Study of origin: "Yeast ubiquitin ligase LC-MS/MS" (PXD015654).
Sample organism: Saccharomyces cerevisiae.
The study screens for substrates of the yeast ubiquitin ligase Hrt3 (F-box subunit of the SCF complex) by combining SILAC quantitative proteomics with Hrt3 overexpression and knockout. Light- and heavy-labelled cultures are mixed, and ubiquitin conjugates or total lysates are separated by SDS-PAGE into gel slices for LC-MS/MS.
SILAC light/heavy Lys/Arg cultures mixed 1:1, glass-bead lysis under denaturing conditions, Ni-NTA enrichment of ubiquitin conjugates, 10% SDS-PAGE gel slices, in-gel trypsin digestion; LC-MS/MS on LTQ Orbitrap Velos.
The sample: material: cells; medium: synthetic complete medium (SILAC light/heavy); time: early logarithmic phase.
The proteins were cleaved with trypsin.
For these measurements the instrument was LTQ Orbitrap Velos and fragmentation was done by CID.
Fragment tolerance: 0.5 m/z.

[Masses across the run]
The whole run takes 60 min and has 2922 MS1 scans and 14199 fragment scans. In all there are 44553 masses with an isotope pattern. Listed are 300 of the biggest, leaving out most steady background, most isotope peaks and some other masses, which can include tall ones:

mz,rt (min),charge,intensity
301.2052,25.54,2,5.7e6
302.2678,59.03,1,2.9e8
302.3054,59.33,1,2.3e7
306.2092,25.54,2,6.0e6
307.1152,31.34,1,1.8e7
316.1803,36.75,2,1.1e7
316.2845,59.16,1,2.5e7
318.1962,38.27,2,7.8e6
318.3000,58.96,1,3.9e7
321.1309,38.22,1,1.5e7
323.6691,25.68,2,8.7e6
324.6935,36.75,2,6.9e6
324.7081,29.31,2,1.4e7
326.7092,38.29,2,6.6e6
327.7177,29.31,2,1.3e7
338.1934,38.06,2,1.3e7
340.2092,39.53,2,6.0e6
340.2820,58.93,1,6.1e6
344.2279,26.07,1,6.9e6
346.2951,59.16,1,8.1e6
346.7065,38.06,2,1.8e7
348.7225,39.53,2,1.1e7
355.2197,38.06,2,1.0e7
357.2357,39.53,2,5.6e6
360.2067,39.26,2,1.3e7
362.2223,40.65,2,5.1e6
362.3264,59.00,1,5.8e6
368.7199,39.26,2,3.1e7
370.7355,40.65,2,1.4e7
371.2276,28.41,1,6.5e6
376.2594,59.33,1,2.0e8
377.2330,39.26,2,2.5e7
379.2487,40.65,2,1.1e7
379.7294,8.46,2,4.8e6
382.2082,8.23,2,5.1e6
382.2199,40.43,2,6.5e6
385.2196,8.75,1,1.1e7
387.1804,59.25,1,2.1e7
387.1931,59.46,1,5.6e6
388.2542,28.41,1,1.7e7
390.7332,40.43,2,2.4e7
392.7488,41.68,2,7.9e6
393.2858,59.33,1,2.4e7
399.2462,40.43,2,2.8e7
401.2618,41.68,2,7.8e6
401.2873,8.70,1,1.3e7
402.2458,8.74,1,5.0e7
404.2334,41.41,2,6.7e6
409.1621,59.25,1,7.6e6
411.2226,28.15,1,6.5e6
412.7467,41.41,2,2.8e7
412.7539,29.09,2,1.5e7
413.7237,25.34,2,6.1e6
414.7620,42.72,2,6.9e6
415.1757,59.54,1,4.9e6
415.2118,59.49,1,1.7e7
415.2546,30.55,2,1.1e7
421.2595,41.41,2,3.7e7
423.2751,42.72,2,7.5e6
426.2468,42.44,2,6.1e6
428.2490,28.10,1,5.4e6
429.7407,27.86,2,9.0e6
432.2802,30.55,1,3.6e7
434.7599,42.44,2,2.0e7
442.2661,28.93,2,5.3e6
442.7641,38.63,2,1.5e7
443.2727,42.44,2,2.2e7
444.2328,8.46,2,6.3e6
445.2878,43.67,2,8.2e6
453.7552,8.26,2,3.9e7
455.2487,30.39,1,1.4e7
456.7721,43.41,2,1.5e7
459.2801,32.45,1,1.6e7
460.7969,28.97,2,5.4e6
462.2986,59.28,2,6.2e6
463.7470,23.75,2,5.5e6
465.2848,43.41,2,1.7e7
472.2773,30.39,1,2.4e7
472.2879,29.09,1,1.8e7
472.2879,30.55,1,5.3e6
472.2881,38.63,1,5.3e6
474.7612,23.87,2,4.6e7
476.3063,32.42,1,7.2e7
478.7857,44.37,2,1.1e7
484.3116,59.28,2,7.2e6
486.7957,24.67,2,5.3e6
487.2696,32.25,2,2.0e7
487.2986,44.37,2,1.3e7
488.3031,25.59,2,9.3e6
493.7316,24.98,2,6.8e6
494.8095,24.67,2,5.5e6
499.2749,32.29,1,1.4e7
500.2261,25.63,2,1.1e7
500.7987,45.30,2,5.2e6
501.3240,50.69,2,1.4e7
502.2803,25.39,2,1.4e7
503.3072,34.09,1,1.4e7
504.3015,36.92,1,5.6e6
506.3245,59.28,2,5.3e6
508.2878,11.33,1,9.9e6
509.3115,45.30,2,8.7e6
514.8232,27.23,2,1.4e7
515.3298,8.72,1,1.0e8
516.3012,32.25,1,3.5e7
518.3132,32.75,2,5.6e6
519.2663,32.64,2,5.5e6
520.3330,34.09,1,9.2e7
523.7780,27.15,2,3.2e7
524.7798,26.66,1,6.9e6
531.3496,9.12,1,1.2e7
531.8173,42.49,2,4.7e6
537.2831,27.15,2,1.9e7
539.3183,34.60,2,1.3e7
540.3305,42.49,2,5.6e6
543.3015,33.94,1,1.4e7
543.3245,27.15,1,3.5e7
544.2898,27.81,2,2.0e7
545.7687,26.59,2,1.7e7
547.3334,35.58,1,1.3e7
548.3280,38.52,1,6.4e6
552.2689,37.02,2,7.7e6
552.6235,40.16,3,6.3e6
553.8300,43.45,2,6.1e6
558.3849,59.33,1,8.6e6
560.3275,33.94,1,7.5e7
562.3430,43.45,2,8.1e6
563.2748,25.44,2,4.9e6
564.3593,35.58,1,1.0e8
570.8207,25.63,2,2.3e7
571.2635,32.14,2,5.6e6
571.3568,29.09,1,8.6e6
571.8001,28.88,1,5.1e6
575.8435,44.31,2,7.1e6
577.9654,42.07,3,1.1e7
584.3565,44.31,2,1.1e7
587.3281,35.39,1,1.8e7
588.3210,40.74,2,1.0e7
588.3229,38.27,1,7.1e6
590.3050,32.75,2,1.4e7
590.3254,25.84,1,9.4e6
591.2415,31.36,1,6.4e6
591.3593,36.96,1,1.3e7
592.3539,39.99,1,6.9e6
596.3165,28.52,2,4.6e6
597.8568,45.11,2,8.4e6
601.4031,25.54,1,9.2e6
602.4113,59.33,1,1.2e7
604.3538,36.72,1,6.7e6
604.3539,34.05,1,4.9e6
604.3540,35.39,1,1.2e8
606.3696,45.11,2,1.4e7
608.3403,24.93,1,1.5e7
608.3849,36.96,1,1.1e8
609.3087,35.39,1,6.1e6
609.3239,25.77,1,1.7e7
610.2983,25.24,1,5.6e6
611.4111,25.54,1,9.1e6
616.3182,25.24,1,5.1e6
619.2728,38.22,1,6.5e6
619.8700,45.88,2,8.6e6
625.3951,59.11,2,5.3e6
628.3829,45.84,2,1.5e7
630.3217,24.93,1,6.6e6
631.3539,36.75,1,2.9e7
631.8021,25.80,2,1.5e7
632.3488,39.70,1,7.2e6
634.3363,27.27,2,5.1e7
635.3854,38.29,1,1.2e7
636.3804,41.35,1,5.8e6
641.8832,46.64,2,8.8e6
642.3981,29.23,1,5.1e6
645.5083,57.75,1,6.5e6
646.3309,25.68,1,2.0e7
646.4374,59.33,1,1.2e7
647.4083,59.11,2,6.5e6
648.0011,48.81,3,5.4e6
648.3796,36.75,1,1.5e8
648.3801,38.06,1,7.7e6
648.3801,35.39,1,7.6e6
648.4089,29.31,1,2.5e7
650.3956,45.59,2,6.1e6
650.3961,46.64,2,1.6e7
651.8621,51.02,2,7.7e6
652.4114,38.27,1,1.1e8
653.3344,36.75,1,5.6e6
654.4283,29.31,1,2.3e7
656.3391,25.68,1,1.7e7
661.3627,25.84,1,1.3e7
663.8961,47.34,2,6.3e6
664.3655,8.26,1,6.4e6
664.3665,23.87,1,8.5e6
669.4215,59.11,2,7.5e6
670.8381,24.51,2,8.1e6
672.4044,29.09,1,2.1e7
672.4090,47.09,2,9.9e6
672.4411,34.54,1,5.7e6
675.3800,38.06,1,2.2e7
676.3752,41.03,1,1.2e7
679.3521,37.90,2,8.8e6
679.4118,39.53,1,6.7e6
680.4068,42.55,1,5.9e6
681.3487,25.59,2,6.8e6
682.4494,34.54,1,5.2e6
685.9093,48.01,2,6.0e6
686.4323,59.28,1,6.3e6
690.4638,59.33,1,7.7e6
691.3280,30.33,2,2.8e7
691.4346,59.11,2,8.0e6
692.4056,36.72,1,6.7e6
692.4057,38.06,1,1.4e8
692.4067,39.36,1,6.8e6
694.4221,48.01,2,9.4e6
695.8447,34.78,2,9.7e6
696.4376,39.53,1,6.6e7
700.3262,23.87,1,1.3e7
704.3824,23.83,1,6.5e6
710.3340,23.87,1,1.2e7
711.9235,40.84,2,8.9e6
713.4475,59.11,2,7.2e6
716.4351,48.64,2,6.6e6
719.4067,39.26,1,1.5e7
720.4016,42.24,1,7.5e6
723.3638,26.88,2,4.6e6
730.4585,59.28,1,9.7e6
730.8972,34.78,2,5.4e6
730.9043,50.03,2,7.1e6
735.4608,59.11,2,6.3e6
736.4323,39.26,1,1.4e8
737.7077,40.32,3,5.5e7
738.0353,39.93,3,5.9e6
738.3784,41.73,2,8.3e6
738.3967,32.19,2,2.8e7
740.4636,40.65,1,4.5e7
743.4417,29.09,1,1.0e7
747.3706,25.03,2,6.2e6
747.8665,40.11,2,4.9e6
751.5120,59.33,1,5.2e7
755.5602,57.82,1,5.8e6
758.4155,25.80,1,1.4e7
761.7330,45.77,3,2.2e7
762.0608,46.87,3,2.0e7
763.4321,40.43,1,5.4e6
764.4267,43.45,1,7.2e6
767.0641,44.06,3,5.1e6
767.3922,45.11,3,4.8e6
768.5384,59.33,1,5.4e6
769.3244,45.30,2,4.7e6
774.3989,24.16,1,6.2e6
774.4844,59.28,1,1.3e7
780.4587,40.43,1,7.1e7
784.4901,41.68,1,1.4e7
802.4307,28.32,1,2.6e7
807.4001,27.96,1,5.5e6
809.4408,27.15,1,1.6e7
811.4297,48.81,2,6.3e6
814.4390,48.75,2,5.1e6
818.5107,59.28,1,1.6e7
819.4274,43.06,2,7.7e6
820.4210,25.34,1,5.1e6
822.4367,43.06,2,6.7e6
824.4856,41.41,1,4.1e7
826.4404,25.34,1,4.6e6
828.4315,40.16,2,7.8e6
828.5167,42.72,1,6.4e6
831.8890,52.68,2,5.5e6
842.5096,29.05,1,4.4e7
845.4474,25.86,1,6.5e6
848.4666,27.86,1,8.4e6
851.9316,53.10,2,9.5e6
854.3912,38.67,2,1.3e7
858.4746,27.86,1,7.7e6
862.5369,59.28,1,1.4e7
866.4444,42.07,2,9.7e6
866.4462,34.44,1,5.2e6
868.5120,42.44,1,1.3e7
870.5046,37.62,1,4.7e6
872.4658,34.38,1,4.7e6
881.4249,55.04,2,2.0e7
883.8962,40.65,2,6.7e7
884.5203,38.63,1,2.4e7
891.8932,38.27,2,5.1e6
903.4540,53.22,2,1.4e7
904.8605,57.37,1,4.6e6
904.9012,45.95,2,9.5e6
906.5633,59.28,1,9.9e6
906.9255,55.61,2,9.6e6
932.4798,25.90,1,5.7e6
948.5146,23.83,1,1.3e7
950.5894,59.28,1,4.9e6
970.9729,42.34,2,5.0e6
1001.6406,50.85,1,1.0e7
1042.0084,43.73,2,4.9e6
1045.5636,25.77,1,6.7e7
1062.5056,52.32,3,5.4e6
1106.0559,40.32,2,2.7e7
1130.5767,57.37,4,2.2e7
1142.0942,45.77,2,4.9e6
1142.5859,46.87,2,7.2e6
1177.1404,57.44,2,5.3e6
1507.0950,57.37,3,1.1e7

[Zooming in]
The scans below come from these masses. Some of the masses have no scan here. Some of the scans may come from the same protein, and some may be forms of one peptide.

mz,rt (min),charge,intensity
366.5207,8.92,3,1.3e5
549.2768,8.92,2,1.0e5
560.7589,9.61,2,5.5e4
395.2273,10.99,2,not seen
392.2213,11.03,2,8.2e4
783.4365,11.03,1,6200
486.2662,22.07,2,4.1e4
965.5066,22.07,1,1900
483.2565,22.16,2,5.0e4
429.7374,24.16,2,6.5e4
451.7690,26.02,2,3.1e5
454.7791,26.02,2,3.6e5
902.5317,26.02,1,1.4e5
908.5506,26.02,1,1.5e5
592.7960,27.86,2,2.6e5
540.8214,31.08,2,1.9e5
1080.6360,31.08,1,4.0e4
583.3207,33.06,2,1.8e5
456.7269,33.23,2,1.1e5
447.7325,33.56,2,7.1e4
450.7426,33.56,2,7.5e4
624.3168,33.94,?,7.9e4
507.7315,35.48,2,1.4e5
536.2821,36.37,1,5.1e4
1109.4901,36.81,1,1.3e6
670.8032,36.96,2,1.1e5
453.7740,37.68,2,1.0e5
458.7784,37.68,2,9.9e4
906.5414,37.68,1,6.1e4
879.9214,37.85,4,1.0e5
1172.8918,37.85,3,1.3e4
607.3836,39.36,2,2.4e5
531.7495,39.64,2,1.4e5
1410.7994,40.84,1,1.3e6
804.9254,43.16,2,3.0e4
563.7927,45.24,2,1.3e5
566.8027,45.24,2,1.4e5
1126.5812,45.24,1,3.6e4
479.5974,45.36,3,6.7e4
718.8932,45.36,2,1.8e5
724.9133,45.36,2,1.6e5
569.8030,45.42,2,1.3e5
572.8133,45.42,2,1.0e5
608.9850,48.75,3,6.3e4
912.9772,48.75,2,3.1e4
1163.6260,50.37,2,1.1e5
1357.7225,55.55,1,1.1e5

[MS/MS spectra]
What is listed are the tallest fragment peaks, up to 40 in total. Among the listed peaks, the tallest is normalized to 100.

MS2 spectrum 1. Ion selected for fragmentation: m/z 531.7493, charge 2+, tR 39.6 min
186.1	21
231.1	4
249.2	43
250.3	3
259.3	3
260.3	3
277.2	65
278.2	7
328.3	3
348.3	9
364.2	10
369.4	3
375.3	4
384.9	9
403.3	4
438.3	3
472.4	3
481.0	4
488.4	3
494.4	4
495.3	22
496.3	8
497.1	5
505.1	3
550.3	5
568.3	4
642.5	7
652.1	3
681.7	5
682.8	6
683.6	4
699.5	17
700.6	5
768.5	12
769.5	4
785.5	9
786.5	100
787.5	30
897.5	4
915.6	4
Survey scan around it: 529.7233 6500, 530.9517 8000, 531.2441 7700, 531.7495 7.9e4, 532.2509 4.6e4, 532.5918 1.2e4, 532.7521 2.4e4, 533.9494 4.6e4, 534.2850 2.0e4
Fragment annotation: y6 at 786.5; b2 at 277.2; a2 at 249.2; y6+i at 787.5; y3 at 495.3; y5 at 699.5; y6-H2O at 768.5; b3 at 364.2; y6-H2O^2 at 384.9; y2 at 348.3; y3+i at 496.3; y4 at 642.5; y5+i at 700.6; b5-H2O at 550.3; y7-H2O at 897.5; y7 at 915.6; b4-H2O at 403.3; b5 at 568.3; b2-H2O at 259.3
First choice: FESGFFYR(+10) (confident, 99%)
Protein: Alpha-1,2 mannosyltransferase KTR1 (KTR1, P27810)

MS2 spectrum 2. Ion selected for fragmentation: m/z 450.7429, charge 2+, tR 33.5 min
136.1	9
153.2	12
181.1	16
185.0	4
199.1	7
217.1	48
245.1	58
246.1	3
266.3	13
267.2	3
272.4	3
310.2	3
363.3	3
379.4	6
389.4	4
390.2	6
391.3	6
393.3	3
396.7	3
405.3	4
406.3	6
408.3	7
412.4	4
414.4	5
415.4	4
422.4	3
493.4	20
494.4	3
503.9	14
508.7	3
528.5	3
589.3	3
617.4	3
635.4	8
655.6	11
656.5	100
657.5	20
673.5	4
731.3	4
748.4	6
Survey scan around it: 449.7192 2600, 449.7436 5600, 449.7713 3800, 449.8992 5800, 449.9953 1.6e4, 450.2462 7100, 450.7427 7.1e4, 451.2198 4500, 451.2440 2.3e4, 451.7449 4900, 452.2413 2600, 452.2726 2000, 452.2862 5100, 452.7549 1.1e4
Fragment annotation: y5 at 656.5; b2 at 245.1; a2 at 217.1; y5+i at 657.5; y4 at 493.4; y2 at 266.3; y1 at 153.2; immonium Y at 136.1; b5 at 635.4; b3 at 408.3; y3 at 379.4; b6 at 748.4; b3-H2O at 390.2; b6-NH3 at 731.3; y4+i at 494.4; b5-H2O at 617.4; y6^2 at 393.3
First choice: DEYNLLK(+6) (confident, 99%)
Protein: Carbamoyl phosphate synthase arginine-specific small chain (CPA1, P07258)

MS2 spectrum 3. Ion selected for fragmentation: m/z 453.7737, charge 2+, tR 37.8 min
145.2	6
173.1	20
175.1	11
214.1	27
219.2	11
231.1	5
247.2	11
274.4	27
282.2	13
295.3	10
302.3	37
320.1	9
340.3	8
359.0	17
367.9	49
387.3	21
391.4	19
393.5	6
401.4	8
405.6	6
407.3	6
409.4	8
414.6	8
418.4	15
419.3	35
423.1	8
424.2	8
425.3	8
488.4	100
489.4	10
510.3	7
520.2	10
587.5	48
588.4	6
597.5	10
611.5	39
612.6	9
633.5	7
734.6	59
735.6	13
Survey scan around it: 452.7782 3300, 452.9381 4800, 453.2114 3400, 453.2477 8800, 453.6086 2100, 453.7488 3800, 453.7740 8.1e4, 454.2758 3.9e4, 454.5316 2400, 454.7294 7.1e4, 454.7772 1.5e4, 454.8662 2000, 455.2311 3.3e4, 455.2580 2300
Fragment annotation: y4 at 488.4; y6 at 734.6; y6^2 at 367.9; y5 at 587.5; b3-H2O at 302.3; b4 at 419.3; y2 at 274.4; y3 at 387.3; b2 at 173.1; y7^2 at 418.4; y6+i at 735.6; y1 at 175.1; y4+i at 489.4; b5 at 520.2; b3 at 320.1; b4-H2O at 401.4; b6 at 633.5; a2 at 145.2; y5+i at 588.4
First choice: ATFVTLVR (confident, 99%)
Protein: Alpha-1,2 mannosyltransferase KTR1 (KTR1, P27810)

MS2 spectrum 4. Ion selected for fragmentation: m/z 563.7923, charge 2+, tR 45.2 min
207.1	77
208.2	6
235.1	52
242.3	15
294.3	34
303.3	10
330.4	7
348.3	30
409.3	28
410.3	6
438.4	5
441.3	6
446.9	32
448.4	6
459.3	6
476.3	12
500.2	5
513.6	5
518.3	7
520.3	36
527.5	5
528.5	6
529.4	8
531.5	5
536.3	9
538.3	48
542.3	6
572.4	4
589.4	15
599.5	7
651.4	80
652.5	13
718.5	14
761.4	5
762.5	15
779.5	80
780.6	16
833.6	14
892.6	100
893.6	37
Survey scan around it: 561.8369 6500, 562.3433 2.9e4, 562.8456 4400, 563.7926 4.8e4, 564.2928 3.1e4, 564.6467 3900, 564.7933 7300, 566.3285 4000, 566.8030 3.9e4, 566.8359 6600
Fragment annotation: y7 at 892.6; y6 at 779.5; y5 at 651.4; a2 at 207.1; b2 at 235.1; y4 at 538.3; y7+i at 893.6; y8^2 at 520.3; y2 at 294.3; y7^2 at 446.9; b3 at 348.3; y3 at 409.3; y6+i at 780.6; b5 at 589.4; y6-NH3 at 762.5; b7 at 833.6; b6 at 718.5; y5+i at 652.5; b4 at 476.3; b3-H2O at 330.4; b4-NH3 at 459.3; y3+i at 410.3; a4 at 448.4; y6-H2O at 761.4; b5-NH3 at 572.4
First choice: SFLQLEDFK (confident, 99%)
Protein: Glycerophosphocholine acyltransferase 1 (GPC1, P48236)

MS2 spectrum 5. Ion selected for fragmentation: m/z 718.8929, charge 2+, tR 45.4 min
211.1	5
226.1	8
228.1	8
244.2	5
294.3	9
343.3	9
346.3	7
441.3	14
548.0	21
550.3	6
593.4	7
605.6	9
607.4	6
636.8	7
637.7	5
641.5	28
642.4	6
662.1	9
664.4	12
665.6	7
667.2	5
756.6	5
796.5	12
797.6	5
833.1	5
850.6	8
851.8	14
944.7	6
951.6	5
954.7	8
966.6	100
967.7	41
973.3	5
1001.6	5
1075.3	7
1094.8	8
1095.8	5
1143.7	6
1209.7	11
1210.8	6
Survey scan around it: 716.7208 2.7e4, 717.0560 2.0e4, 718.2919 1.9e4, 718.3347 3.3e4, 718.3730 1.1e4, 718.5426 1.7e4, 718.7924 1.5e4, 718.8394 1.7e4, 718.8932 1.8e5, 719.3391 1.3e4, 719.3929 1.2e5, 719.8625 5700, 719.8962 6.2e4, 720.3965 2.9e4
Fragment annotation: y8 at 966.6; y8+i at 967.7; y5 at 641.5; y9^2 at 548.0; y3 at 441.3; b7 at 796.5; b6-NH3 at 664.4; y10 at 1209.7; y10^2 at 605.6; b3 at 343.3; y2 at 294.3; y11^2 at 662.1; y9 at 1094.8; y5+i at 642.4; b10 at 1143.7; b5-H2O at 550.3; y10+i at 1210.8; b7+i at 797.6; y9+i at 1095.8; y6 at 756.6; b2-NH3 at 211.1
First choice: NLDKPLDSIFFK (confident, 99%)
Protein: Glycerophosphocholine acyltransferase 1 (GPC1, P48236)

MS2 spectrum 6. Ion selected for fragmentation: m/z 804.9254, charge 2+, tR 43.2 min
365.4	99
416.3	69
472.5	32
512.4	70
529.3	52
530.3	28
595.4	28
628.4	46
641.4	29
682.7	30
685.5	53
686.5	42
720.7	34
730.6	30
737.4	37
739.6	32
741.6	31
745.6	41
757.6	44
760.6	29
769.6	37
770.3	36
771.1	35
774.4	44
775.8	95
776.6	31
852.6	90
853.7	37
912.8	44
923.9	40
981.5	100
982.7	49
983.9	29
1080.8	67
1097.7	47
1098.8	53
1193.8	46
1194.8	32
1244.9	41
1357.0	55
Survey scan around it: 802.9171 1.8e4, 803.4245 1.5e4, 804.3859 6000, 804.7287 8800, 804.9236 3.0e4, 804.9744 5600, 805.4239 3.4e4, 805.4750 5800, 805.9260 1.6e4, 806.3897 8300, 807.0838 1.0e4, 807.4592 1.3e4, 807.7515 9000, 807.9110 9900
Fragment annotation: y9 at 981.5; y3 at 365.4; y8 at 852.6; y4 at 512.4; b3 at 416.3; y10 at 1080.8; y12 at 1357.0; b4 at 529.3; y9+i at 982.7; b10 at 1097.7; b5 at 628.4; y11 at 1193.8; b11 at 1244.9; y8+i at 853.7; y11+i at 1194.8
First choice: DHYLVEGGLIFPDK(+6) (confident, 99%)
Protein: Protein arginine N-methyltransferase 1 (HMT1, P38074)

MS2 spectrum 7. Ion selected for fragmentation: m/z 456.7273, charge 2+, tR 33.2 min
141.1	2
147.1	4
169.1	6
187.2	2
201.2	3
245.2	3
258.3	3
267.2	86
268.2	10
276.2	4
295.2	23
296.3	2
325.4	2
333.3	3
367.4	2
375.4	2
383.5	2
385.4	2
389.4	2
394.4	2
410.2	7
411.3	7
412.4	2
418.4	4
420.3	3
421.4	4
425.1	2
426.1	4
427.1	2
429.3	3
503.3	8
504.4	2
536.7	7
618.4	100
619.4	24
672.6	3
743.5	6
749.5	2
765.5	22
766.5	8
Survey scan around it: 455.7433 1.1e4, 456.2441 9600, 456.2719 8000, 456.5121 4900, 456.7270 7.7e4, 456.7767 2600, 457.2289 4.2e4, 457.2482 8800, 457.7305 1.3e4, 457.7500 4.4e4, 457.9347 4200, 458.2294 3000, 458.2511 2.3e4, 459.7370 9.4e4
Fragment annotation: y5 at 618.4; a2 at 267.2; b2 at 295.2; y6 at 765.5; y4 at 503.3; b3 at 410.2; y2 at 276.2; y1 at 147.1; y2-H2O at 258.3; y3 at 389.4; y4+i at 504.4
First choice: FFDNIEK (confident, 99%)
Protein: Carbamoyl phosphate synthase arginine-specific small chain (CPA1, P07258)

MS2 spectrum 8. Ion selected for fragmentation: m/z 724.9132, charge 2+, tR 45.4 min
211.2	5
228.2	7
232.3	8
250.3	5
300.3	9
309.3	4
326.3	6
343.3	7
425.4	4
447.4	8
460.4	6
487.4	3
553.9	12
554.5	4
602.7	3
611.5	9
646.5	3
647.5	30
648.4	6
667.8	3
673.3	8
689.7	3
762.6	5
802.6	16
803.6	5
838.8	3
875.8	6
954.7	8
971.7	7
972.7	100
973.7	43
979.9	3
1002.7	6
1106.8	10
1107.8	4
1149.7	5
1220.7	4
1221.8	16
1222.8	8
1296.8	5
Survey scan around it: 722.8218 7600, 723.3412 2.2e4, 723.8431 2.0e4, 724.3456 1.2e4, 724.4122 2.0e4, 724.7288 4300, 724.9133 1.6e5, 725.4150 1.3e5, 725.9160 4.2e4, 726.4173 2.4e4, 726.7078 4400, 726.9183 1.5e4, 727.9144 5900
Compared with scan 5, this peptide measures about 12.04 Da heavier. Recurring here: that scan's b3. Moved by the same mass, divided by the ion's charge: that scan's y9 to 1106.8, y9^2 to 553.9, y10 to 1221.8, y10^2 to 611.5.
Fragment annotation: y8 at 972.7; y8+i at 973.7; y5 at 647.5; b7 at 802.6; y10 at 1221.8; y9^2 at 553.9; y9 at 1106.8; y10^2 at 611.5; y2 at 300.3; y10+i at 1222.8; y3 at 447.4; y8-H2O at 954.7; b2 at 228.2; b3 at 343.3; b9 at 1002.7; y5+i at 648.4; y7 at 875.8; b4-NH3 at 460.4; b3-NH3 at 326.3; b7+i at 803.6; b2-NH3 at 211.2; y6 at 762.6; b11 at 1296.8; b10 at 1149.7; y9+i at 1107.8
First choice: NLDK(+6)PLDSIFFK(+6) (confident, 99%)
Protein: Glycerophosphocholine acyltransferase 1 (GPC1, P48236)

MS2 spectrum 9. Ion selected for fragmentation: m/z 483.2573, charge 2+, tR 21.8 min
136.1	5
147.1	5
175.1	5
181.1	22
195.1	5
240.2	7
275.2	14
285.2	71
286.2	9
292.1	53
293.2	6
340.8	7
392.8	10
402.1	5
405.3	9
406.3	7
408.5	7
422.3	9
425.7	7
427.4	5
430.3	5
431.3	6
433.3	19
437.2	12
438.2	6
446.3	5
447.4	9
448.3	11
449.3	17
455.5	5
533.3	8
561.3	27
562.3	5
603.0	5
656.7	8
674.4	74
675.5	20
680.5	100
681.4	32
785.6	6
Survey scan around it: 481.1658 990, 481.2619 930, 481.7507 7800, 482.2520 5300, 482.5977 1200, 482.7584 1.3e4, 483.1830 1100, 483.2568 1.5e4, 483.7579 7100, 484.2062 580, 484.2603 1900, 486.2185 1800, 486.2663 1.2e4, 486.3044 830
Fragment annotation: y6 at 674.4; b2 at 292.1; y5 at 561.3; y6+i at 675.5; y4 at 433.3; b2-NH3 at 275.2; y7-H2O^2 at 392.8; b3 at 405.3; b4 at 533.3; y1 at 147.1; y5+i at 562.3
First choice: YQLQSQAK (confident, 99%)
Protein: Carbamoyl phosphate synthase arginine-specific small chain (CPA1, P07258)

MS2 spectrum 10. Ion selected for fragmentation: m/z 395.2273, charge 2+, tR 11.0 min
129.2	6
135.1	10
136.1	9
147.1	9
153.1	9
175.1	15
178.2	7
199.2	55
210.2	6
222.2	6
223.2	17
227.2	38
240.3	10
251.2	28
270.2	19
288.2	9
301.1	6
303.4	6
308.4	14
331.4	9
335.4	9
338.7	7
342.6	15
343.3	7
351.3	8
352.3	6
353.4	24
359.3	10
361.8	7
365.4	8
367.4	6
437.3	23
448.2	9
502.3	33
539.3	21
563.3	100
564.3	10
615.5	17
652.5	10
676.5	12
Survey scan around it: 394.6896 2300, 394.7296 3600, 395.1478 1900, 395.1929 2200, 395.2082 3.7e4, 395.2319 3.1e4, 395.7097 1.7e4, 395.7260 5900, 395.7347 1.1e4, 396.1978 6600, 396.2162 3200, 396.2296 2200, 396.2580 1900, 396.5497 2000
Fragment annotation: b2 at 251.2; y3 at 353.4; b4 at 437.3; y5 at 539.3; y5^2 at 270.2; a2 or y2-NH3 at 223.2; y6 at 652.5; y1-H2O at 135.1; y2 at 240.3; y1 at 153.1; y3-H2O at 335.4; y2-H2O at 222.2
First choice: HLADLSK(+6) (probable, 90%)
Protein: Enolase 2 (ENO2, P00925) (or a close relative)

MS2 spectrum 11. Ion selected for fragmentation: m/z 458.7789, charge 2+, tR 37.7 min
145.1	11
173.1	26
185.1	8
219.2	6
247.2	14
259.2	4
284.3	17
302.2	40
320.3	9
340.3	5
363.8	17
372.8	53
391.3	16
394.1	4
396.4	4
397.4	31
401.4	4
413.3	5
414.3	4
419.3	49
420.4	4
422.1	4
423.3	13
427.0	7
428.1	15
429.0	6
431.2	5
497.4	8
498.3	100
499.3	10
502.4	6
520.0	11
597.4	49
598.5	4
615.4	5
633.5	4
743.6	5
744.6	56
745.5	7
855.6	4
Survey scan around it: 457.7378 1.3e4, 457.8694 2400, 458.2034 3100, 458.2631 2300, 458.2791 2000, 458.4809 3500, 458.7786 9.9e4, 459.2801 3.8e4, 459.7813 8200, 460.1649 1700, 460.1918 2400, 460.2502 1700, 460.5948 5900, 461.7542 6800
Against scan 3, the neutral mass is about 10.01 Da heavier. The peaks in common include scan 3's b2, b3, b4 and b6. Moved by the same mass: that scan's y1 to 185.1, y2 to 284.3, y3 to 397.4, y4 to 498.3, y5 to 597.4.
Fragment annotation: y4 at 498.3; y6 at 744.6; y6^2 at 372.8; y5 at 597.4; b4 at 419.3; b3-H2O at 302.2; y3 at 397.4; b2 at 173.1; y6-H2O^2 at 363.8; y2 at 284.3; a4 at 391.3; y7^2 at 423.3; a2 at 145.1; y4+i at 499.3; b3 at 320.3; y1 at 185.1; y6+i at 745.5; b5-H2O at 502.4; b6-H2O at 615.4; y5+i at 598.5; b4+i at 420.4; b6 at 633.5; b4-H2O at 401.4
First choice: ATFVTLVR(+10) (confident, 99%)
Protein: Alpha-1,2 mannosyltransferase KTR1 (KTR1, P27810)

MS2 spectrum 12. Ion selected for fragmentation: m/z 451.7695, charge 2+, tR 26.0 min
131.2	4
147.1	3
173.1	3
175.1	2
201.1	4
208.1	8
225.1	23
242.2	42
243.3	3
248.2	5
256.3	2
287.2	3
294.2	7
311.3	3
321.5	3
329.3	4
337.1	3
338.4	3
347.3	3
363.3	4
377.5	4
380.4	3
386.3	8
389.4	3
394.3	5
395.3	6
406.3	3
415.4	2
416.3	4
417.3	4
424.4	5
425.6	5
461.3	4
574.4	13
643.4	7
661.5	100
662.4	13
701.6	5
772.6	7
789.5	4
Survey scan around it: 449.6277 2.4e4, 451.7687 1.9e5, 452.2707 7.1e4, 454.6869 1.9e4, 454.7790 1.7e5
Fragment annotation: y6 at 661.5; b2 at 242.2; b2-NH3 at 225.1; y6+i at 662.4; y5 at 574.4; y6-H2O at 643.4; y7^2 at 395.3; b4-H2O at 424.4; y2 at 248.2; y4 at 461.3; y7 at 789.5; y1 at 147.1; b3-H2O at 311.3; y3 at 347.3
First choice: LQSINVTK (confident, 99%)
Protein: Carbamoyl phosphate synthase arginine-specific small chain (CPA1, P07258)

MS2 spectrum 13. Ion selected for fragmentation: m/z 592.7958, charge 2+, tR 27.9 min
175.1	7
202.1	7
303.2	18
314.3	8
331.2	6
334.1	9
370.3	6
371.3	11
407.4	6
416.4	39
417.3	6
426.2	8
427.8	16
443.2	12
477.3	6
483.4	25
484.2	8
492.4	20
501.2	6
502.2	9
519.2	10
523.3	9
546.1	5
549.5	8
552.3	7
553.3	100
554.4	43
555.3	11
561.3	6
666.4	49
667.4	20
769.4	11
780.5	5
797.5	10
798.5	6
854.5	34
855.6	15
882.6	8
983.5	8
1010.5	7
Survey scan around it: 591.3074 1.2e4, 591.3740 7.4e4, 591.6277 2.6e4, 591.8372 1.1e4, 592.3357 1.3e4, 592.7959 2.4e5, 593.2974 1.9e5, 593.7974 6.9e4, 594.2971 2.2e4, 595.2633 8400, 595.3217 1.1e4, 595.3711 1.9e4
Fragment annotation: y4 at 553.3; y5 at 666.4; y4+i at 554.4; y3 at 416.4; y7 at 854.5; y8-H2O^2 at 483.4; y5+i at 667.4; y8^2 at 492.4; y2 at 303.2; y7^2 at 427.8; y7+i at 855.6; b7 at 769.4; b4-NH3 at 371.3; y6 at 797.5; b5 at 519.2; b5-NH3 at 502.2; y5^2 at 334.1; y9^2 at 549.5; b3-NH3 at 314.3; y8 at 983.5; b8 at 882.6; b2 at 202.1; b9 at 1010.5; y1 at 175.1; b5-H2O at 501.2; b3 at 331.2; b4-H2O at 370.3; y3+i at 417.3; y6+i at 798.5; y6-NH3 at 780.5
First choice: SNEGMIHLQR (confident, 99%)
Protein: Carbamoyl phosphate synthase arginine-specific small chain (CPA1, P07258)

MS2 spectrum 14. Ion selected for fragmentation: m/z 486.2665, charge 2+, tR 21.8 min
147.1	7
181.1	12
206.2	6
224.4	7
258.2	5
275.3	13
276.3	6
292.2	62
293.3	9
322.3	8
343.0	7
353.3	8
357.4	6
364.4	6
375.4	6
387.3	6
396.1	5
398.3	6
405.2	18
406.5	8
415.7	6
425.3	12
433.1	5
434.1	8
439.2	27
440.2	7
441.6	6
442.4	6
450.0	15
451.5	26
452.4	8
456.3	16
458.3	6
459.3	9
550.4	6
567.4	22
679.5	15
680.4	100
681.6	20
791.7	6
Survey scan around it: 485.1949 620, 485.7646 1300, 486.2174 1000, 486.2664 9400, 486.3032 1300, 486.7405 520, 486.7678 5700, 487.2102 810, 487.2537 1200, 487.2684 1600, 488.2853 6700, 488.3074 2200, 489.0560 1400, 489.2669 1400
Compared with scan 9, the neutral mass is about 6.02 Da heavier. Recurring here: that scan's b2 and b3. Moved by the same mass: scan 9's y4 to 439.2, y5 to 567.4, y6 to 680.4.
Fragment annotation: y6 at 680.4; b2 at 292.2; y4 at 439.2; y5 at 567.4; y6+i at 681.6; b3 at 405.2; b2-NH3 or y5-H2O^2 at 275.3; y4+i at 440.2; y2 at 224.4; y5-NH3 at 550.4; y2-H2O at 206.2; b3-H2O at 387.3
First choice: YQLQSQAK(+6) (confident, 99%)
Protein: Carbamoyl phosphate synthase arginine-specific small chain (CPA1, P07258)

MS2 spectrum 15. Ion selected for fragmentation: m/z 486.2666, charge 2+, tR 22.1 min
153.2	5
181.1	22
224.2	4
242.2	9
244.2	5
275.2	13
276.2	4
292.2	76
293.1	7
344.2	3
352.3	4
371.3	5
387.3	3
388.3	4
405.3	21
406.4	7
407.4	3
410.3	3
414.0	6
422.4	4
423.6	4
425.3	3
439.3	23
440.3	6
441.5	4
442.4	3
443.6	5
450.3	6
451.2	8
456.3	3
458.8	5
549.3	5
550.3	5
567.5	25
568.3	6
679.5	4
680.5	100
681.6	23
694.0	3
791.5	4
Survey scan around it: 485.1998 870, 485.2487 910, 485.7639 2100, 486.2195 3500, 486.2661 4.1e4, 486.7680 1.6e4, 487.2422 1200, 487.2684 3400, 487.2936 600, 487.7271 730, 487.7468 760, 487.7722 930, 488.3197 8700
Same precursor as scan 14 and at about the same time. Shared peaks include that scan's b2, b3, y2, y4, y5 and y6.
Fragment annotation: y6 at 680.5; b2 at 292.2; y5 at 567.5; y4 at 439.3; y6+i at 681.6; b3 at 405.3; b2-NH3 at 275.2; b3+i at 406.4; y4+i at 440.3; y5+i at 568.3; y5-H2O at 549.3; y1 at 153.2; b3-NH3 at 388.3; y3 at 352.3; y2 at 224.2; b3-H2O at 387.3
First choice: YQLQSQAK(+6) (confident, 99%)
Protein: Carbamoyl phosphate synthase arginine-specific small chain (CPA1, P07258)

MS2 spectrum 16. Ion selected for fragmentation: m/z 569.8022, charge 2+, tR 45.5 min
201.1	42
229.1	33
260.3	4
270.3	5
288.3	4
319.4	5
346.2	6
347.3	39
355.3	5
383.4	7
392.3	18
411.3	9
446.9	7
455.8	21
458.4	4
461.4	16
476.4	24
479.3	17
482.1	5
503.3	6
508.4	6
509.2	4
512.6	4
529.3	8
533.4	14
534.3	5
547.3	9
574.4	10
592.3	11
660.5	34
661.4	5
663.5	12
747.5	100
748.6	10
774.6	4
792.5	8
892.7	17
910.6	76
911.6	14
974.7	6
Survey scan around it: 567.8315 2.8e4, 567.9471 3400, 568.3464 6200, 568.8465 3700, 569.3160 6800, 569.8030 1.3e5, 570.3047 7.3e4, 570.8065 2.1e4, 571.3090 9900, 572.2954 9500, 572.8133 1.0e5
Fragment annotation: y7 at 747.5; y8 at 910.6; a2 at 201.1; y3 at 347.3; y6 at 660.5; b2 at 229.1; y4 at 476.4; y8^2 at 455.8; b3 at 392.3; y8-H2O at 892.7; b4 at 479.3; b4-H2O at 461.4; y8+i at 911.6; b6 at 663.5; b5 at 592.3; y7+i at 748.6; b5-H2O at 574.4; y5 at 547.3; b7 at 792.5; y5-H2O at 529.3; y8-H2O^2 at 446.9; y9-H2O^2 at 503.3; b9-H2O at 974.7; y6+i at 661.4; y2 at 260.3; y4-H2O at 458.4; b7-H2O at 774.6; y9^2 at 512.6
First choice: DLYSLAESIK (confident, 99%)
Protein: Alpha-1,2 mannosyltransferase KTR1 (KTR1, P27810)

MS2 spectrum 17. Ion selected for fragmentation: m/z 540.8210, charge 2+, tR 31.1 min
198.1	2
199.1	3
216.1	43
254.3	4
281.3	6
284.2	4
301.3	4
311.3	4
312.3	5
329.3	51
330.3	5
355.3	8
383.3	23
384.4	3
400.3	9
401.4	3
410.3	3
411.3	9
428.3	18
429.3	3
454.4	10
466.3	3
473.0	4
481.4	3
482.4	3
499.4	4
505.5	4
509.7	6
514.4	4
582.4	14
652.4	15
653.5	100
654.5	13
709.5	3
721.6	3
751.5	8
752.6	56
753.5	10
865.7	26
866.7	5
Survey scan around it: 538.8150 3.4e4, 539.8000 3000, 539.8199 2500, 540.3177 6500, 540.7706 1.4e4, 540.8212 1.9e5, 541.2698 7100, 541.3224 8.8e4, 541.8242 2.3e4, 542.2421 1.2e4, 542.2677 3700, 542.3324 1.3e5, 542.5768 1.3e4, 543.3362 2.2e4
Fragment annotation: y6 at 653.5; y7 at 752.6; b3 at 329.3; b2 at 216.1; y8 at 865.7; b4 at 428.3; y5 at 582.4; y6+i at 654.5; y7+i at 753.5; y4 at 454.4; a4 at 400.3; b4-NH3 at 411.3; y3 at 355.3; y8+i at 866.7; b3-NH3 at 312.3; b3-H2O at 311.3; b5 at 499.4; a3 at 301.3; y2 at 254.3; b4-H2O at 410.3; b4+i at 429.3; b5-NH3 at 482.4; b7-NH3 at 709.5; b5-H2O at 481.4
First choice: TNLVAQVTTK(+6) (confident, 99%)
Protein: Carbamoyl phosphate synthase arginine-specific small chain (CPA1, P07258)

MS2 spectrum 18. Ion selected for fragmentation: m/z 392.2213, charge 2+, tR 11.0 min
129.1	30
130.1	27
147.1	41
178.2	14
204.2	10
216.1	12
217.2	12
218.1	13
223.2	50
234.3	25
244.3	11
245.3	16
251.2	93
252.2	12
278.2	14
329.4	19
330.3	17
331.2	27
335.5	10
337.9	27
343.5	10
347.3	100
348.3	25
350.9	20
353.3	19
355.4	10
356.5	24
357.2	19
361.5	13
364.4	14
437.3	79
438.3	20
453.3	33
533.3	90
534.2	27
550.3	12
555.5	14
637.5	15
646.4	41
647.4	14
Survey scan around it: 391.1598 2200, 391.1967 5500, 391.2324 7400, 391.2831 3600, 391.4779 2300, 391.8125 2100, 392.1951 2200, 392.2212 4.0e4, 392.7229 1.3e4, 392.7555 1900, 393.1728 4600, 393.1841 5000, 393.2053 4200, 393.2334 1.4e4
Relative to scan 10, the neutral mass is about 6.01 Da lighter. Recurring here: that scan's b2 and b4. Moved by the same mass: scan 10's y1 to 147.1, y2 to 234.3, y3 to 347.3, y5 to 533.3, y6 to 646.4.
Fragment annotation: y3 at 347.3; b2 at 251.2; y5 at 533.3; b4 at 437.3; a2 at 223.2; y1 at 147.1; y6 at 646.4; y1-H2O at 129.1; y5+i at 534.2; y2 at 234.3; b4+i at 438.3; b6 at 637.5; y6+i at 647.4; b5 at 550.3
First choice: HLADLSK (confident, 99%)
Protein: Enolase 2 (ENO2, P00925) (or a close relative)

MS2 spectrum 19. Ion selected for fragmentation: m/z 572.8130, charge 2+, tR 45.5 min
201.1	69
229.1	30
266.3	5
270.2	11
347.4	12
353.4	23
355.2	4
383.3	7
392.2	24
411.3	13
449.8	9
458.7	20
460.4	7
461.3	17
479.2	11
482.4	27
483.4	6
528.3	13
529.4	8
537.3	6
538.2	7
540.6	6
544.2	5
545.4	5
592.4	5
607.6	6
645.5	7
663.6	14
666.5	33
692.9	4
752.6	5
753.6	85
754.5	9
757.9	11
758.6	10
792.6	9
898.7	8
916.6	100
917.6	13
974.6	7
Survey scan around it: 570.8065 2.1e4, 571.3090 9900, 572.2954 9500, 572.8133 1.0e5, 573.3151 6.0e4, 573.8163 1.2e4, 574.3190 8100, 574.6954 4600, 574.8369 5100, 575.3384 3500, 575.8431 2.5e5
Relative to scan 16, the neutral mass is about 6.02 Da heavier. Shared peaks include that scan's b2, b3, b4, b5, b6 and b7. Shifted by that mass: that scan's y2 to 266.3, y3 to 353.4, y4 to 482.4, y6 to 666.5, y7 to 753.6.
Fragment annotation: y8 at 916.6; y7 at 753.6; a2 at 201.1; y6 at 666.5; b2 at 229.1; y4 at 482.4; b3 at 392.2; y3 at 353.4; y8^2 at 458.7; b4-H2O at 461.3; b6 at 663.6; y8+i at 917.6; b4 at 479.2; b7 at 792.6; y7+i at 754.5; y8-H2O at 898.7; b9-H2O at 974.6; b6-H2O at 645.5; y4+i at 483.4; b5 at 592.4; y2 at 266.3
First choice: DLYSLAESIK(+6) (confident, 99%)
Protein: Alpha-1,2 mannosyltransferase KTR1 (KTR1, P27810)

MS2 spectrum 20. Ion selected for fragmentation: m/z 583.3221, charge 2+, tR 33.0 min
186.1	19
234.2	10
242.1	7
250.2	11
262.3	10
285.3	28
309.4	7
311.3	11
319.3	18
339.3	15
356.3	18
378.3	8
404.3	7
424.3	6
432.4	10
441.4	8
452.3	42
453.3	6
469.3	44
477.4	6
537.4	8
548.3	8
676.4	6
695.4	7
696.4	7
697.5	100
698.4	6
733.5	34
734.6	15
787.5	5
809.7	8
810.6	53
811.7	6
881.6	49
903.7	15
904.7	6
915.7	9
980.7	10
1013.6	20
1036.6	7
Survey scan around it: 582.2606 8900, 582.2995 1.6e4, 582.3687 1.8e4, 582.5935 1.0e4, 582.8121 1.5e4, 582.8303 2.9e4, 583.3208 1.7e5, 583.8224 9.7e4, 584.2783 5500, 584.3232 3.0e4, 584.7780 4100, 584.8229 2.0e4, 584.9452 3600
Fragment annotation: y6 at 697.5; y7 at 810.6; y8 at 881.6; y4 or b5 at 469.3; b5-NH3 or y4-NH3 at 452.3; b3 at 285.3; b10 at 1013.6; b2 at 186.1; b4 at 356.3; b4-NH3 at 339.3; y9 at 980.7; y8-H2O^2 at 432.4; y3 at 309.4; y7+i at 811.7; y6+i at 698.4
First choice: ANVALIDC(cam)GVK(+6) (confident, 99%)
Protein: Carbamoyl phosphate synthase arginine-specific small chain (CPA1, P07258)

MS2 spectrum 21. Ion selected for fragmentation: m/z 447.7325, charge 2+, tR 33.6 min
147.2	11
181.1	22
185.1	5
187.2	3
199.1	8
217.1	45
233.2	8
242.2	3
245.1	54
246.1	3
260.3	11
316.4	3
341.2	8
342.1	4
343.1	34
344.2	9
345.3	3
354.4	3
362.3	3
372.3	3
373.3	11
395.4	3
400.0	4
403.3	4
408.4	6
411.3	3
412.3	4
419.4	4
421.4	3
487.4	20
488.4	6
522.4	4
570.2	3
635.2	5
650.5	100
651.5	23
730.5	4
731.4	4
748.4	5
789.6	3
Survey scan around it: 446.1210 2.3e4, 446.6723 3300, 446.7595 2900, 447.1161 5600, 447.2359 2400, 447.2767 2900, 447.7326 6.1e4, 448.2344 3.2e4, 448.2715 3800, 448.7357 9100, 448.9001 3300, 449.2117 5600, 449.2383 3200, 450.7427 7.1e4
Compared with scan 2, this peptide measures about 6.02 Da lighter. Shared peaks include scan 2's b2, b5 and b6. Moved by the same mass: that scan's y1 to 147.2, y2 to 260.3, y3 to 373.3, y4 to 487.4, y5 to 650.5.
Fragment annotation: y5 at 650.5; b2 at 245.1; a2 at 217.1; y5+i at 651.5; y4 at 487.4; y1 at 147.2; y3 at 373.3; y2 at 260.3; y4+i at 488.4; b5 at 635.2; b6 at 748.4; b4 at 522.4; b6-NH3 at 731.4; b6-H2O at 730.5; y2-H2O at 242.2
First choice: DEYNLLK (confident, 99%)
Protein: Carbamoyl phosphate synthase arginine-specific small chain (CPA1, P07258)

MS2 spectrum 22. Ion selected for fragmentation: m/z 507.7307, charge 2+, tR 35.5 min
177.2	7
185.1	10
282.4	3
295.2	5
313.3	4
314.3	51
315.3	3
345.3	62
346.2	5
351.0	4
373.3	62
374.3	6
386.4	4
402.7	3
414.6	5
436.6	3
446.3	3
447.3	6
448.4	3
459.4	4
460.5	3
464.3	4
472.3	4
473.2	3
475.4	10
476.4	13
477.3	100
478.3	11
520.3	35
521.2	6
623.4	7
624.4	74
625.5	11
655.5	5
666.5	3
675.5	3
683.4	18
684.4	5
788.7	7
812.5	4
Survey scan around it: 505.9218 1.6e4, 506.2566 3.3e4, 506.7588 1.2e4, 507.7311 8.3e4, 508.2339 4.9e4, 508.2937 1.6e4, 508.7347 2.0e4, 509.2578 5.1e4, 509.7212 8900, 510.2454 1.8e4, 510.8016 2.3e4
Fragment annotation: y3 at 477.3; y4 at 624.4; b4-H2O at 373.3; y2 at 314.3; b5-H2O at 520.3; b6-H2O at 683.4; y4+i at 625.5; y3+i at 478.3; y1 at 185.1; b5-H2O+i at 521.2; b4-H2O+i at 374.3; b6-H2O+i at 684.4; y5^2 at 386.4; y3-H2O at 459.4; b7-H2O at 812.5
First choice: EGGFFYER(+10) (confident, 99%)
Protein: Alpha-1,2 mannosyltransferase KTR1 (KTR1, P27810)

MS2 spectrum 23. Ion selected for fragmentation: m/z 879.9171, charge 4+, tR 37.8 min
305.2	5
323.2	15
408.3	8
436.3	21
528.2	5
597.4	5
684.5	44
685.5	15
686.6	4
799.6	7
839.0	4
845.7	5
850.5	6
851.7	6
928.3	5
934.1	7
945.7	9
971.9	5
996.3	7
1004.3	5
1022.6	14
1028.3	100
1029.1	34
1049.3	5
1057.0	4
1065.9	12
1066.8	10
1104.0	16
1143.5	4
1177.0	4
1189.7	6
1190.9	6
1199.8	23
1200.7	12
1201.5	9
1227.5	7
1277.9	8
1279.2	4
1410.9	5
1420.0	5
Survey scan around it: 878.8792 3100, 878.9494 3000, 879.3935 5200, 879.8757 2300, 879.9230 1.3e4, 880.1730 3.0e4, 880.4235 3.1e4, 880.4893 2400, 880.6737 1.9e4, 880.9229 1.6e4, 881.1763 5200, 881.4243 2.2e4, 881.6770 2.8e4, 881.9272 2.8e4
Fragment annotation: y28^3 at 1028.3; y6 at 684.5; b4 at 436.3; y30^3 at 1104.0; y6+i at 685.5; b3 at 323.2; y29^3 at 1065.9; y23^2 at 1277.9; a4 at 408.3; y7 at 799.6; b8 at 850.5; y11 at 1189.7; y18^2 at 1004.3; b3-H2O at 305.2; y25^3 at 928.3
First choice: AHNIPAMDLTTGQC(cam)HITSQNHGYAVDPETLPK (probable, 90%)
Protein: Carbamoyl phosphate synthase arginine-specific small chain (CPA1, P07258)

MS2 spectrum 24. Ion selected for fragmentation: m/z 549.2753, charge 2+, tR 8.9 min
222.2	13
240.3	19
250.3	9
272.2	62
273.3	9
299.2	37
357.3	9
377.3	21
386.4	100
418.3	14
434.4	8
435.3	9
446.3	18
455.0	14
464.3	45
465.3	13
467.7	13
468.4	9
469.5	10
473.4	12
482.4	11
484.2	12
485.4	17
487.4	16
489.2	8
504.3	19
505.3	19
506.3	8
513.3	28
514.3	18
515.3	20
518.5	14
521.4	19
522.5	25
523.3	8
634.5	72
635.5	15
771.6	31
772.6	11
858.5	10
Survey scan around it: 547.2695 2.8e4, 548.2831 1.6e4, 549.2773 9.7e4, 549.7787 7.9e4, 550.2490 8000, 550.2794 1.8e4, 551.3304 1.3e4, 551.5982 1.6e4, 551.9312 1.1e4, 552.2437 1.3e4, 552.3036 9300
Fragment annotation: y7^2 at 386.4; y6 at 634.5; b3 at 464.3; a2 at 299.2; y7 at 771.6; y2 at 240.3; b4 at 521.4; b3-H2O at 446.3; y6+i at 635.5; b3+i at 465.3; y4-NH3 or b8^2 at 473.4; y7+i at 772.6; b7 at 858.5
First choice: YYHGSHLSK(+6) (confident, 98%)
Protein: Glycerophosphocholine acyltransferase 1 (GPC1, P48236)

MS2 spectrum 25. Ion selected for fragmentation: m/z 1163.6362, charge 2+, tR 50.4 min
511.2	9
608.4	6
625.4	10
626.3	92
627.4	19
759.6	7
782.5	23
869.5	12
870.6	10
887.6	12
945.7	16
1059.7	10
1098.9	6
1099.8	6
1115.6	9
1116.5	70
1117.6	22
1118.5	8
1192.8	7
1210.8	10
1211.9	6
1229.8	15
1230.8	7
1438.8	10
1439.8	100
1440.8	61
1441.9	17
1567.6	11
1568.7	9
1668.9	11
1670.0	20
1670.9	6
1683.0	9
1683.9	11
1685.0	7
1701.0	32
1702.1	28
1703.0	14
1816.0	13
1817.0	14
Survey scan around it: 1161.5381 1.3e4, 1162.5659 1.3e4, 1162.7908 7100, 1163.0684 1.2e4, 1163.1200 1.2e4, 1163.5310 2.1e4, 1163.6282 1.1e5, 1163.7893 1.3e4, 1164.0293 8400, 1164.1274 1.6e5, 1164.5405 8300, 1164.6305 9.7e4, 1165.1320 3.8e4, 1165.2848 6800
Fragment annotation: y14 at 1439.8; y6 at 626.3; y11 at 1116.5; y14+i at 1440.8; b16 at 1701.0; b16+i at 1702.1; y8 at 782.5; y11+i at 1117.6; y6+i at 627.4; y9 at 945.7; y12 at 1229.8; y17+i at 1817.0; y17 at 1816.0; b8 at 887.6; b8-H2O at 869.5; b16-NH3 at 1683.9; y16 at 1668.9; y10 at 1059.7; b11 at 1210.8; y5-H2O or b5 at 511.2; b16-H2O at 1683.0; b7 at 759.6; b11-H2O at 1192.8; y12+i at 1230.8; b16-NH3+i at 1685.0; b11+i at 1211.9; y6-H2O at 608.4
First choice: GQILVFTQPLIGNYGVPSGEAR(+10) (probable, 90%)
Protein: Carbamoyl phosphate synthase arginine-specific small chain (CPA1, P07258)

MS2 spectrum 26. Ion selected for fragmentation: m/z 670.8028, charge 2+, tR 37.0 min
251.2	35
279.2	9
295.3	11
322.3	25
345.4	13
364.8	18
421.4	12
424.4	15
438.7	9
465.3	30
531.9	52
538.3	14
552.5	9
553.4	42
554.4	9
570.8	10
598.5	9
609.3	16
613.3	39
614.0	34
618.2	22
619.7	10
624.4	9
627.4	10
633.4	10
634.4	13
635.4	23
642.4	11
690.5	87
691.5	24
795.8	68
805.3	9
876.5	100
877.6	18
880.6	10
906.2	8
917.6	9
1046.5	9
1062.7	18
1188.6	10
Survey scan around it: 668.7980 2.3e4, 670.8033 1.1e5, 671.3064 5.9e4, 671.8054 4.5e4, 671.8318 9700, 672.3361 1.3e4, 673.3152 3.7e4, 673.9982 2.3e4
Fragment annotation: y7 at 876.5; y6 at 690.5; y8^2 at 531.9; y5 at 553.4; y9^2 at 613.3; a2 at 251.2; b3 at 465.3; y6+i at 691.5; y7+i at 877.6; y8 at 1062.7; y4 at 424.4; y3 at 295.3; b4-H2O at 633.4; b9 at 1188.6; y5+i at 554.4; b7 at 1046.5; b2 at 279.2
First choice: DYWWHEEAAK(+6) (confident, 99%)
Protein: Acetyl-coenzyme A synthetase 2 (ACS2, P52910)

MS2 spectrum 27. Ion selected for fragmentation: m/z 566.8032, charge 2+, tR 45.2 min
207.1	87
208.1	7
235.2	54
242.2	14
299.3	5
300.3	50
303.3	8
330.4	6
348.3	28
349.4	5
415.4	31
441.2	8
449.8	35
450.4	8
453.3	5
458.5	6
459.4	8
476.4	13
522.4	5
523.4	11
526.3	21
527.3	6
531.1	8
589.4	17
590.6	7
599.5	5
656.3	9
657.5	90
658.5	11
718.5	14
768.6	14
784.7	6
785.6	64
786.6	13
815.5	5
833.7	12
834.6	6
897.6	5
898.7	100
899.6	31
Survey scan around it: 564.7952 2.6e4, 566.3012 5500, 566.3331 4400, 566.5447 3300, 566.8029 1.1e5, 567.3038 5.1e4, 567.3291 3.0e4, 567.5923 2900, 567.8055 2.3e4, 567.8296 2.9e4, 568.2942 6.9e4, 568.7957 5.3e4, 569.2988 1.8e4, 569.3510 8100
Compared with scan 4, this peptide measures about 6.02 Da heavier. Shared peaks include scan 4's b2, b3, b4, b5, b6 and b7. Moved by the same mass: scan 4's y2 to 300.3, y3 to 415.4, y5 to 657.5, y6 to 785.6, y7 to 898.7.
Fragment annotation: y7 at 898.7; y5 at 657.5; a2 at 207.1; y6 at 785.6; b2 at 235.2; y2 at 300.3; y7^2 at 449.8; y7+i at 899.6; y3 at 415.4; b3 at 348.3; y4-H2O at 526.3; b5 at 589.4; b6 at 718.5; b4 at 476.4; y6+i at 786.6; b7 at 833.7; y8^2 at 523.4; y5+i at 658.5; b4-NH3 at 459.4; b5+i at 590.6; b3-H2O at 330.4; b7+i at 834.6; b4-H2O at 458.5; b7-H2O at 815.5
First choice: SFLQLEDFK(+6) (confident, 99%)
Protein: Glycerophosphocholine acyltransferase 1 (GPC1, P48236)

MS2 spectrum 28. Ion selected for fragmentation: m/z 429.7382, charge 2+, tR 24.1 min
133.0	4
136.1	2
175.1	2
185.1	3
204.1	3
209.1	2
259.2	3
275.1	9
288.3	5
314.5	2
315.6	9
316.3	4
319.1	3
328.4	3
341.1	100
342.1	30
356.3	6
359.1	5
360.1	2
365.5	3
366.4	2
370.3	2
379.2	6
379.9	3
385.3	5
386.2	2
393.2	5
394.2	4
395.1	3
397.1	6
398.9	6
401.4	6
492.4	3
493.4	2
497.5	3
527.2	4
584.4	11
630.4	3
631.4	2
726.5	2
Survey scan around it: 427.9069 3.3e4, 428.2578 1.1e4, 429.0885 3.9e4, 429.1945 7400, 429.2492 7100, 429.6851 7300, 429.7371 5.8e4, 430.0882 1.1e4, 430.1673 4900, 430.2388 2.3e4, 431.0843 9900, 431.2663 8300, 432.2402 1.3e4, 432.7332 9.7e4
Fragment annotation: b3 at 341.1; b5 at 584.4; y3 at 275.1; y2 at 204.1; b2-H2O at 209.1
First choice: ILNENAGK (likely, 65%); something unlisted (unlikely, 35%)
Protein: GTPase-activating protein GYP2 (MDR1, P53258), if the peptide is right

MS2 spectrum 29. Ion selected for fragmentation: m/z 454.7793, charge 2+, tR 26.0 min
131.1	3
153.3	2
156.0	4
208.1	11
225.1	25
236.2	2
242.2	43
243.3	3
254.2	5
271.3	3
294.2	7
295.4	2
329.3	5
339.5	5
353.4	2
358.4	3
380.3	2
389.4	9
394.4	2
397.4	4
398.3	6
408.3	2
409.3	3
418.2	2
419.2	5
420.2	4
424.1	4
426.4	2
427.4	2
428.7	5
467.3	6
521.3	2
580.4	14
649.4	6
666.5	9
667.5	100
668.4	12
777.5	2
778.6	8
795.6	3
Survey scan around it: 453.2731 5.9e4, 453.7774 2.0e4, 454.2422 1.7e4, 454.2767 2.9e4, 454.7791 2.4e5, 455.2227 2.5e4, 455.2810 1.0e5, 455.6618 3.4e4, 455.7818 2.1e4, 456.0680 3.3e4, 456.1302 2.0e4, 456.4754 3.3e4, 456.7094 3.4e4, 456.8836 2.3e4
Compared with scan 12, this peptide measures about 6.02 Da heavier. The peaks in common include scan 12's b2. Shifted by that mass: that scan's y1 to 153.3, y2 to 254.2, y3 to 353.4, y4 to 467.3, y5 to 580.4.
Fragment annotation: y6 at 667.5; b2 at 242.2; b2-NH3 at 225.1; y5 at 580.4; y6+i at 668.4; y7-H2O^2 at 389.4; y6-H2O at 649.4; y7^2 at 398.3; y4 at 467.3; b3 at 329.3; y2 at 254.2; y7 at 795.6; y1 at 153.3; y3 at 353.4; y7-H2O at 777.5; y2-H2O at 236.2
First choice: LQSINVTK(+6) (confident, 99%)
Protein: Carbamoyl phosphate synthase arginine-specific small chain (CPA1, P07258)

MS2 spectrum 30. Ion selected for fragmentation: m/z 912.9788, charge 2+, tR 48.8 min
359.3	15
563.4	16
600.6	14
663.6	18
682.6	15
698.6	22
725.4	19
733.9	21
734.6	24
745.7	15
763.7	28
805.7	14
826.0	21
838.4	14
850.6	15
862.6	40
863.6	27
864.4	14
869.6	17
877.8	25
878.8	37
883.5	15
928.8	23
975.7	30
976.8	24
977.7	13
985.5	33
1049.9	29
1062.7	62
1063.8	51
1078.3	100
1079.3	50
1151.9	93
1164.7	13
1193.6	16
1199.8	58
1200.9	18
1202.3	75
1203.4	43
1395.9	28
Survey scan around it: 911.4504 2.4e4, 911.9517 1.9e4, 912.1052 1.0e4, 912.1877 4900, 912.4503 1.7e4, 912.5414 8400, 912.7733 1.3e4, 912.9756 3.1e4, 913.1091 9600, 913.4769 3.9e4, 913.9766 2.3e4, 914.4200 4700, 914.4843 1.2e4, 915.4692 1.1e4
Fragment annotation: y10 at 1062.7; y11 at 1199.8; y10+i at 1063.8; y8 at 862.6; y9 at 975.7; b7 at 763.7; y13 at 1395.9; y8+i at 863.6; y6 at 734.6; y9+i at 976.8; y13^2 at 698.6; y5 at 663.6; y11+i at 1200.9; b8 at 850.6; b3 at 359.3; y7 at 805.7; y11^2 at 600.6
First choice: WGDAPVHSIGAALFLDR (probable, 90%)
Protein: Alpha-1,2 mannosyltransferase KTR1 (KTR1, P27810)

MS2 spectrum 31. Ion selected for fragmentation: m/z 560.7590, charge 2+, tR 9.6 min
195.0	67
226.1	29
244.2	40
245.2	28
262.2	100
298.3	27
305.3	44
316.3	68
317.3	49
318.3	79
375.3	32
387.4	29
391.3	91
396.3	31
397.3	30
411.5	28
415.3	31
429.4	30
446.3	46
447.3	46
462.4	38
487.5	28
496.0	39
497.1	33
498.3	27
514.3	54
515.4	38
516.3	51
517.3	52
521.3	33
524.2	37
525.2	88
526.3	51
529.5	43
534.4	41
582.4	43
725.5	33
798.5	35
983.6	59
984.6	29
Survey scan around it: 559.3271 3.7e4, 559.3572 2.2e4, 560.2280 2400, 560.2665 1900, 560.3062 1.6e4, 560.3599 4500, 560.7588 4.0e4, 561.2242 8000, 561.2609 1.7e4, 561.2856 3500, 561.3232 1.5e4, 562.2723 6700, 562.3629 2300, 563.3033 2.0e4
Fragment annotation: b2 at 195.0; y8 at 983.6; b3-H2O at 305.3; y4 at 582.4; y6 at 798.5; b6 at 725.5; y3 at 396.3; y8+i at 984.6; b7-H2O^2 at 411.5
First choice: HGQSEWNEK(+6) (confident, 99%)
Protein: Phosphoglycerate mutase 1 (GPM1, P00950)

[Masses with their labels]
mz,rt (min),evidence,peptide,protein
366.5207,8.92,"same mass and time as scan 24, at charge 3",YYHGSHLSK(+6),GPC1
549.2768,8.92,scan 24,YYHGSHLSK(+6),GPC1
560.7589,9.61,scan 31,HGQSEWNEK(+6),GPM1
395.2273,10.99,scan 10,HLADLSK(+6),ENO2 (or a close relative)
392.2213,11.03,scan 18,HLADLSK,ENO2 (or a close relative)
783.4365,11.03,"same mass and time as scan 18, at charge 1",HLADLSK,ENO2 (or a close relative)
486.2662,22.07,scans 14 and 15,YQLQSQAK(+6),CPA1
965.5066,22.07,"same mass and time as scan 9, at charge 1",YQLQSQAK,CPA1
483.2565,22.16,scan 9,YQLQSQAK,CPA1
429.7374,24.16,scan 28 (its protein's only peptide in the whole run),ILNENAGK (uncertain),"MDR1, if the peptide is right (rests on one peptide)"
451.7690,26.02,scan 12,LQSINVTK,CPA1
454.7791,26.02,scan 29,LQSINVTK(+6),CPA1
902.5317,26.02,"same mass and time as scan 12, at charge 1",LQSINVTK,CPA1
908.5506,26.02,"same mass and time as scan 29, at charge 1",LQSINVTK(+6),CPA1
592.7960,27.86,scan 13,SNEGMIHLQR,CPA1
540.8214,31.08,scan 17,TNLVAQVTTK(+6),CPA1
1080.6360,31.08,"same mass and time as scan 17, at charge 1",TNLVAQVTTK(+6),CPA1
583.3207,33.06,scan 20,ANVALIDC(cam)GVK(+6),CPA1
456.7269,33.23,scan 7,FFDNIEK,CPA1
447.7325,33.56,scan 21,DEYNLLK,CPA1
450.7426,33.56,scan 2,DEYNLLK(+6),CPA1
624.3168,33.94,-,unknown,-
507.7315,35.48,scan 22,EGGFFYER(+10),KTR1
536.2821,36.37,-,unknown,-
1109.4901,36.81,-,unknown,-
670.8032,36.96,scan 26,DYWWHEEAAK(+6),ACS2
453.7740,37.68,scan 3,ATFVTLVR,KTR1
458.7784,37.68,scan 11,ATFVTLVR(+10),KTR1
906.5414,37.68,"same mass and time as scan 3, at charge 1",ATFVTLVR,KTR1
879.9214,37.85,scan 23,AHNIPAMDLTTGQC(cam)HITSQNHGYAVDPETLPK,CPA1
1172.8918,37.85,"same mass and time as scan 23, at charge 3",AHNIPAMDLTTGQC(cam)HITSQNHGYAVDPETLPK,CPA1
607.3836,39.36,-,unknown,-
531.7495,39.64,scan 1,FESGFFYR(+10),KTR1
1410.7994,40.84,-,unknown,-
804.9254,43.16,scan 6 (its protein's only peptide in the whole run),DHYLVEGGLIFPDK(+6),HMT1 (rests on one peptide)
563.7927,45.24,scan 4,SFLQLEDFK,GPC1
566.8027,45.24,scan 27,SFLQLEDFK(+6),GPC1
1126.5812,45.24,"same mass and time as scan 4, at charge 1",SFLQLEDFK,GPC1
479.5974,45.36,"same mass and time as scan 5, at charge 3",NLDKPLDSIFFK,GPC1
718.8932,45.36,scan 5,NLDKPLDSIFFK,GPC1
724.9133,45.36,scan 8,NLDK(+6)PLDSIFFK(+6),GPC1
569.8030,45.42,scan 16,DLYSLAESIK,KTR1
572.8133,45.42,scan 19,DLYSLAESIK(+6),KTR1
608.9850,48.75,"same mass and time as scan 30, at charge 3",WGDAPVHSIGAALFLDR,KTR1
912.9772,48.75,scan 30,WGDAPVHSIGAALFLDR,KTR1
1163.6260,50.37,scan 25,GQILVFTQPLIGNYGVPSGEAR(+10),CPA1
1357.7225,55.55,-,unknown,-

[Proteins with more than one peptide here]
- Scans 1, 3, 11, 16, 19, 22 and 30: 5 peptides of Alpha-1,2 mannosyltransferase KTR1 (KTR1, P27810). These scans cover residues 73-80, 83-92, 177-184 and 302-326 of its 393 residues.
- Scans 2, 7, 9, 12, 13, 14, 15, 17, 20, 21, 23, 25 and 29: 9 peptides of Carbamoyl phosphate synthase arginine-specific small chain (CPA1, P07258). These scans cover residues 53-81, 161-170, 184-194, 287-318, 332-341, 366-380 and 396-403 of its 411 residues.
- Scans 4, 5, 8, 24 and 27: 3 peptides of Glycerophosphocholine acyltransferase 1 (GPC1, P48236). These scans cover residues 37-45, 78-86 and 95-106 of its 432 residues.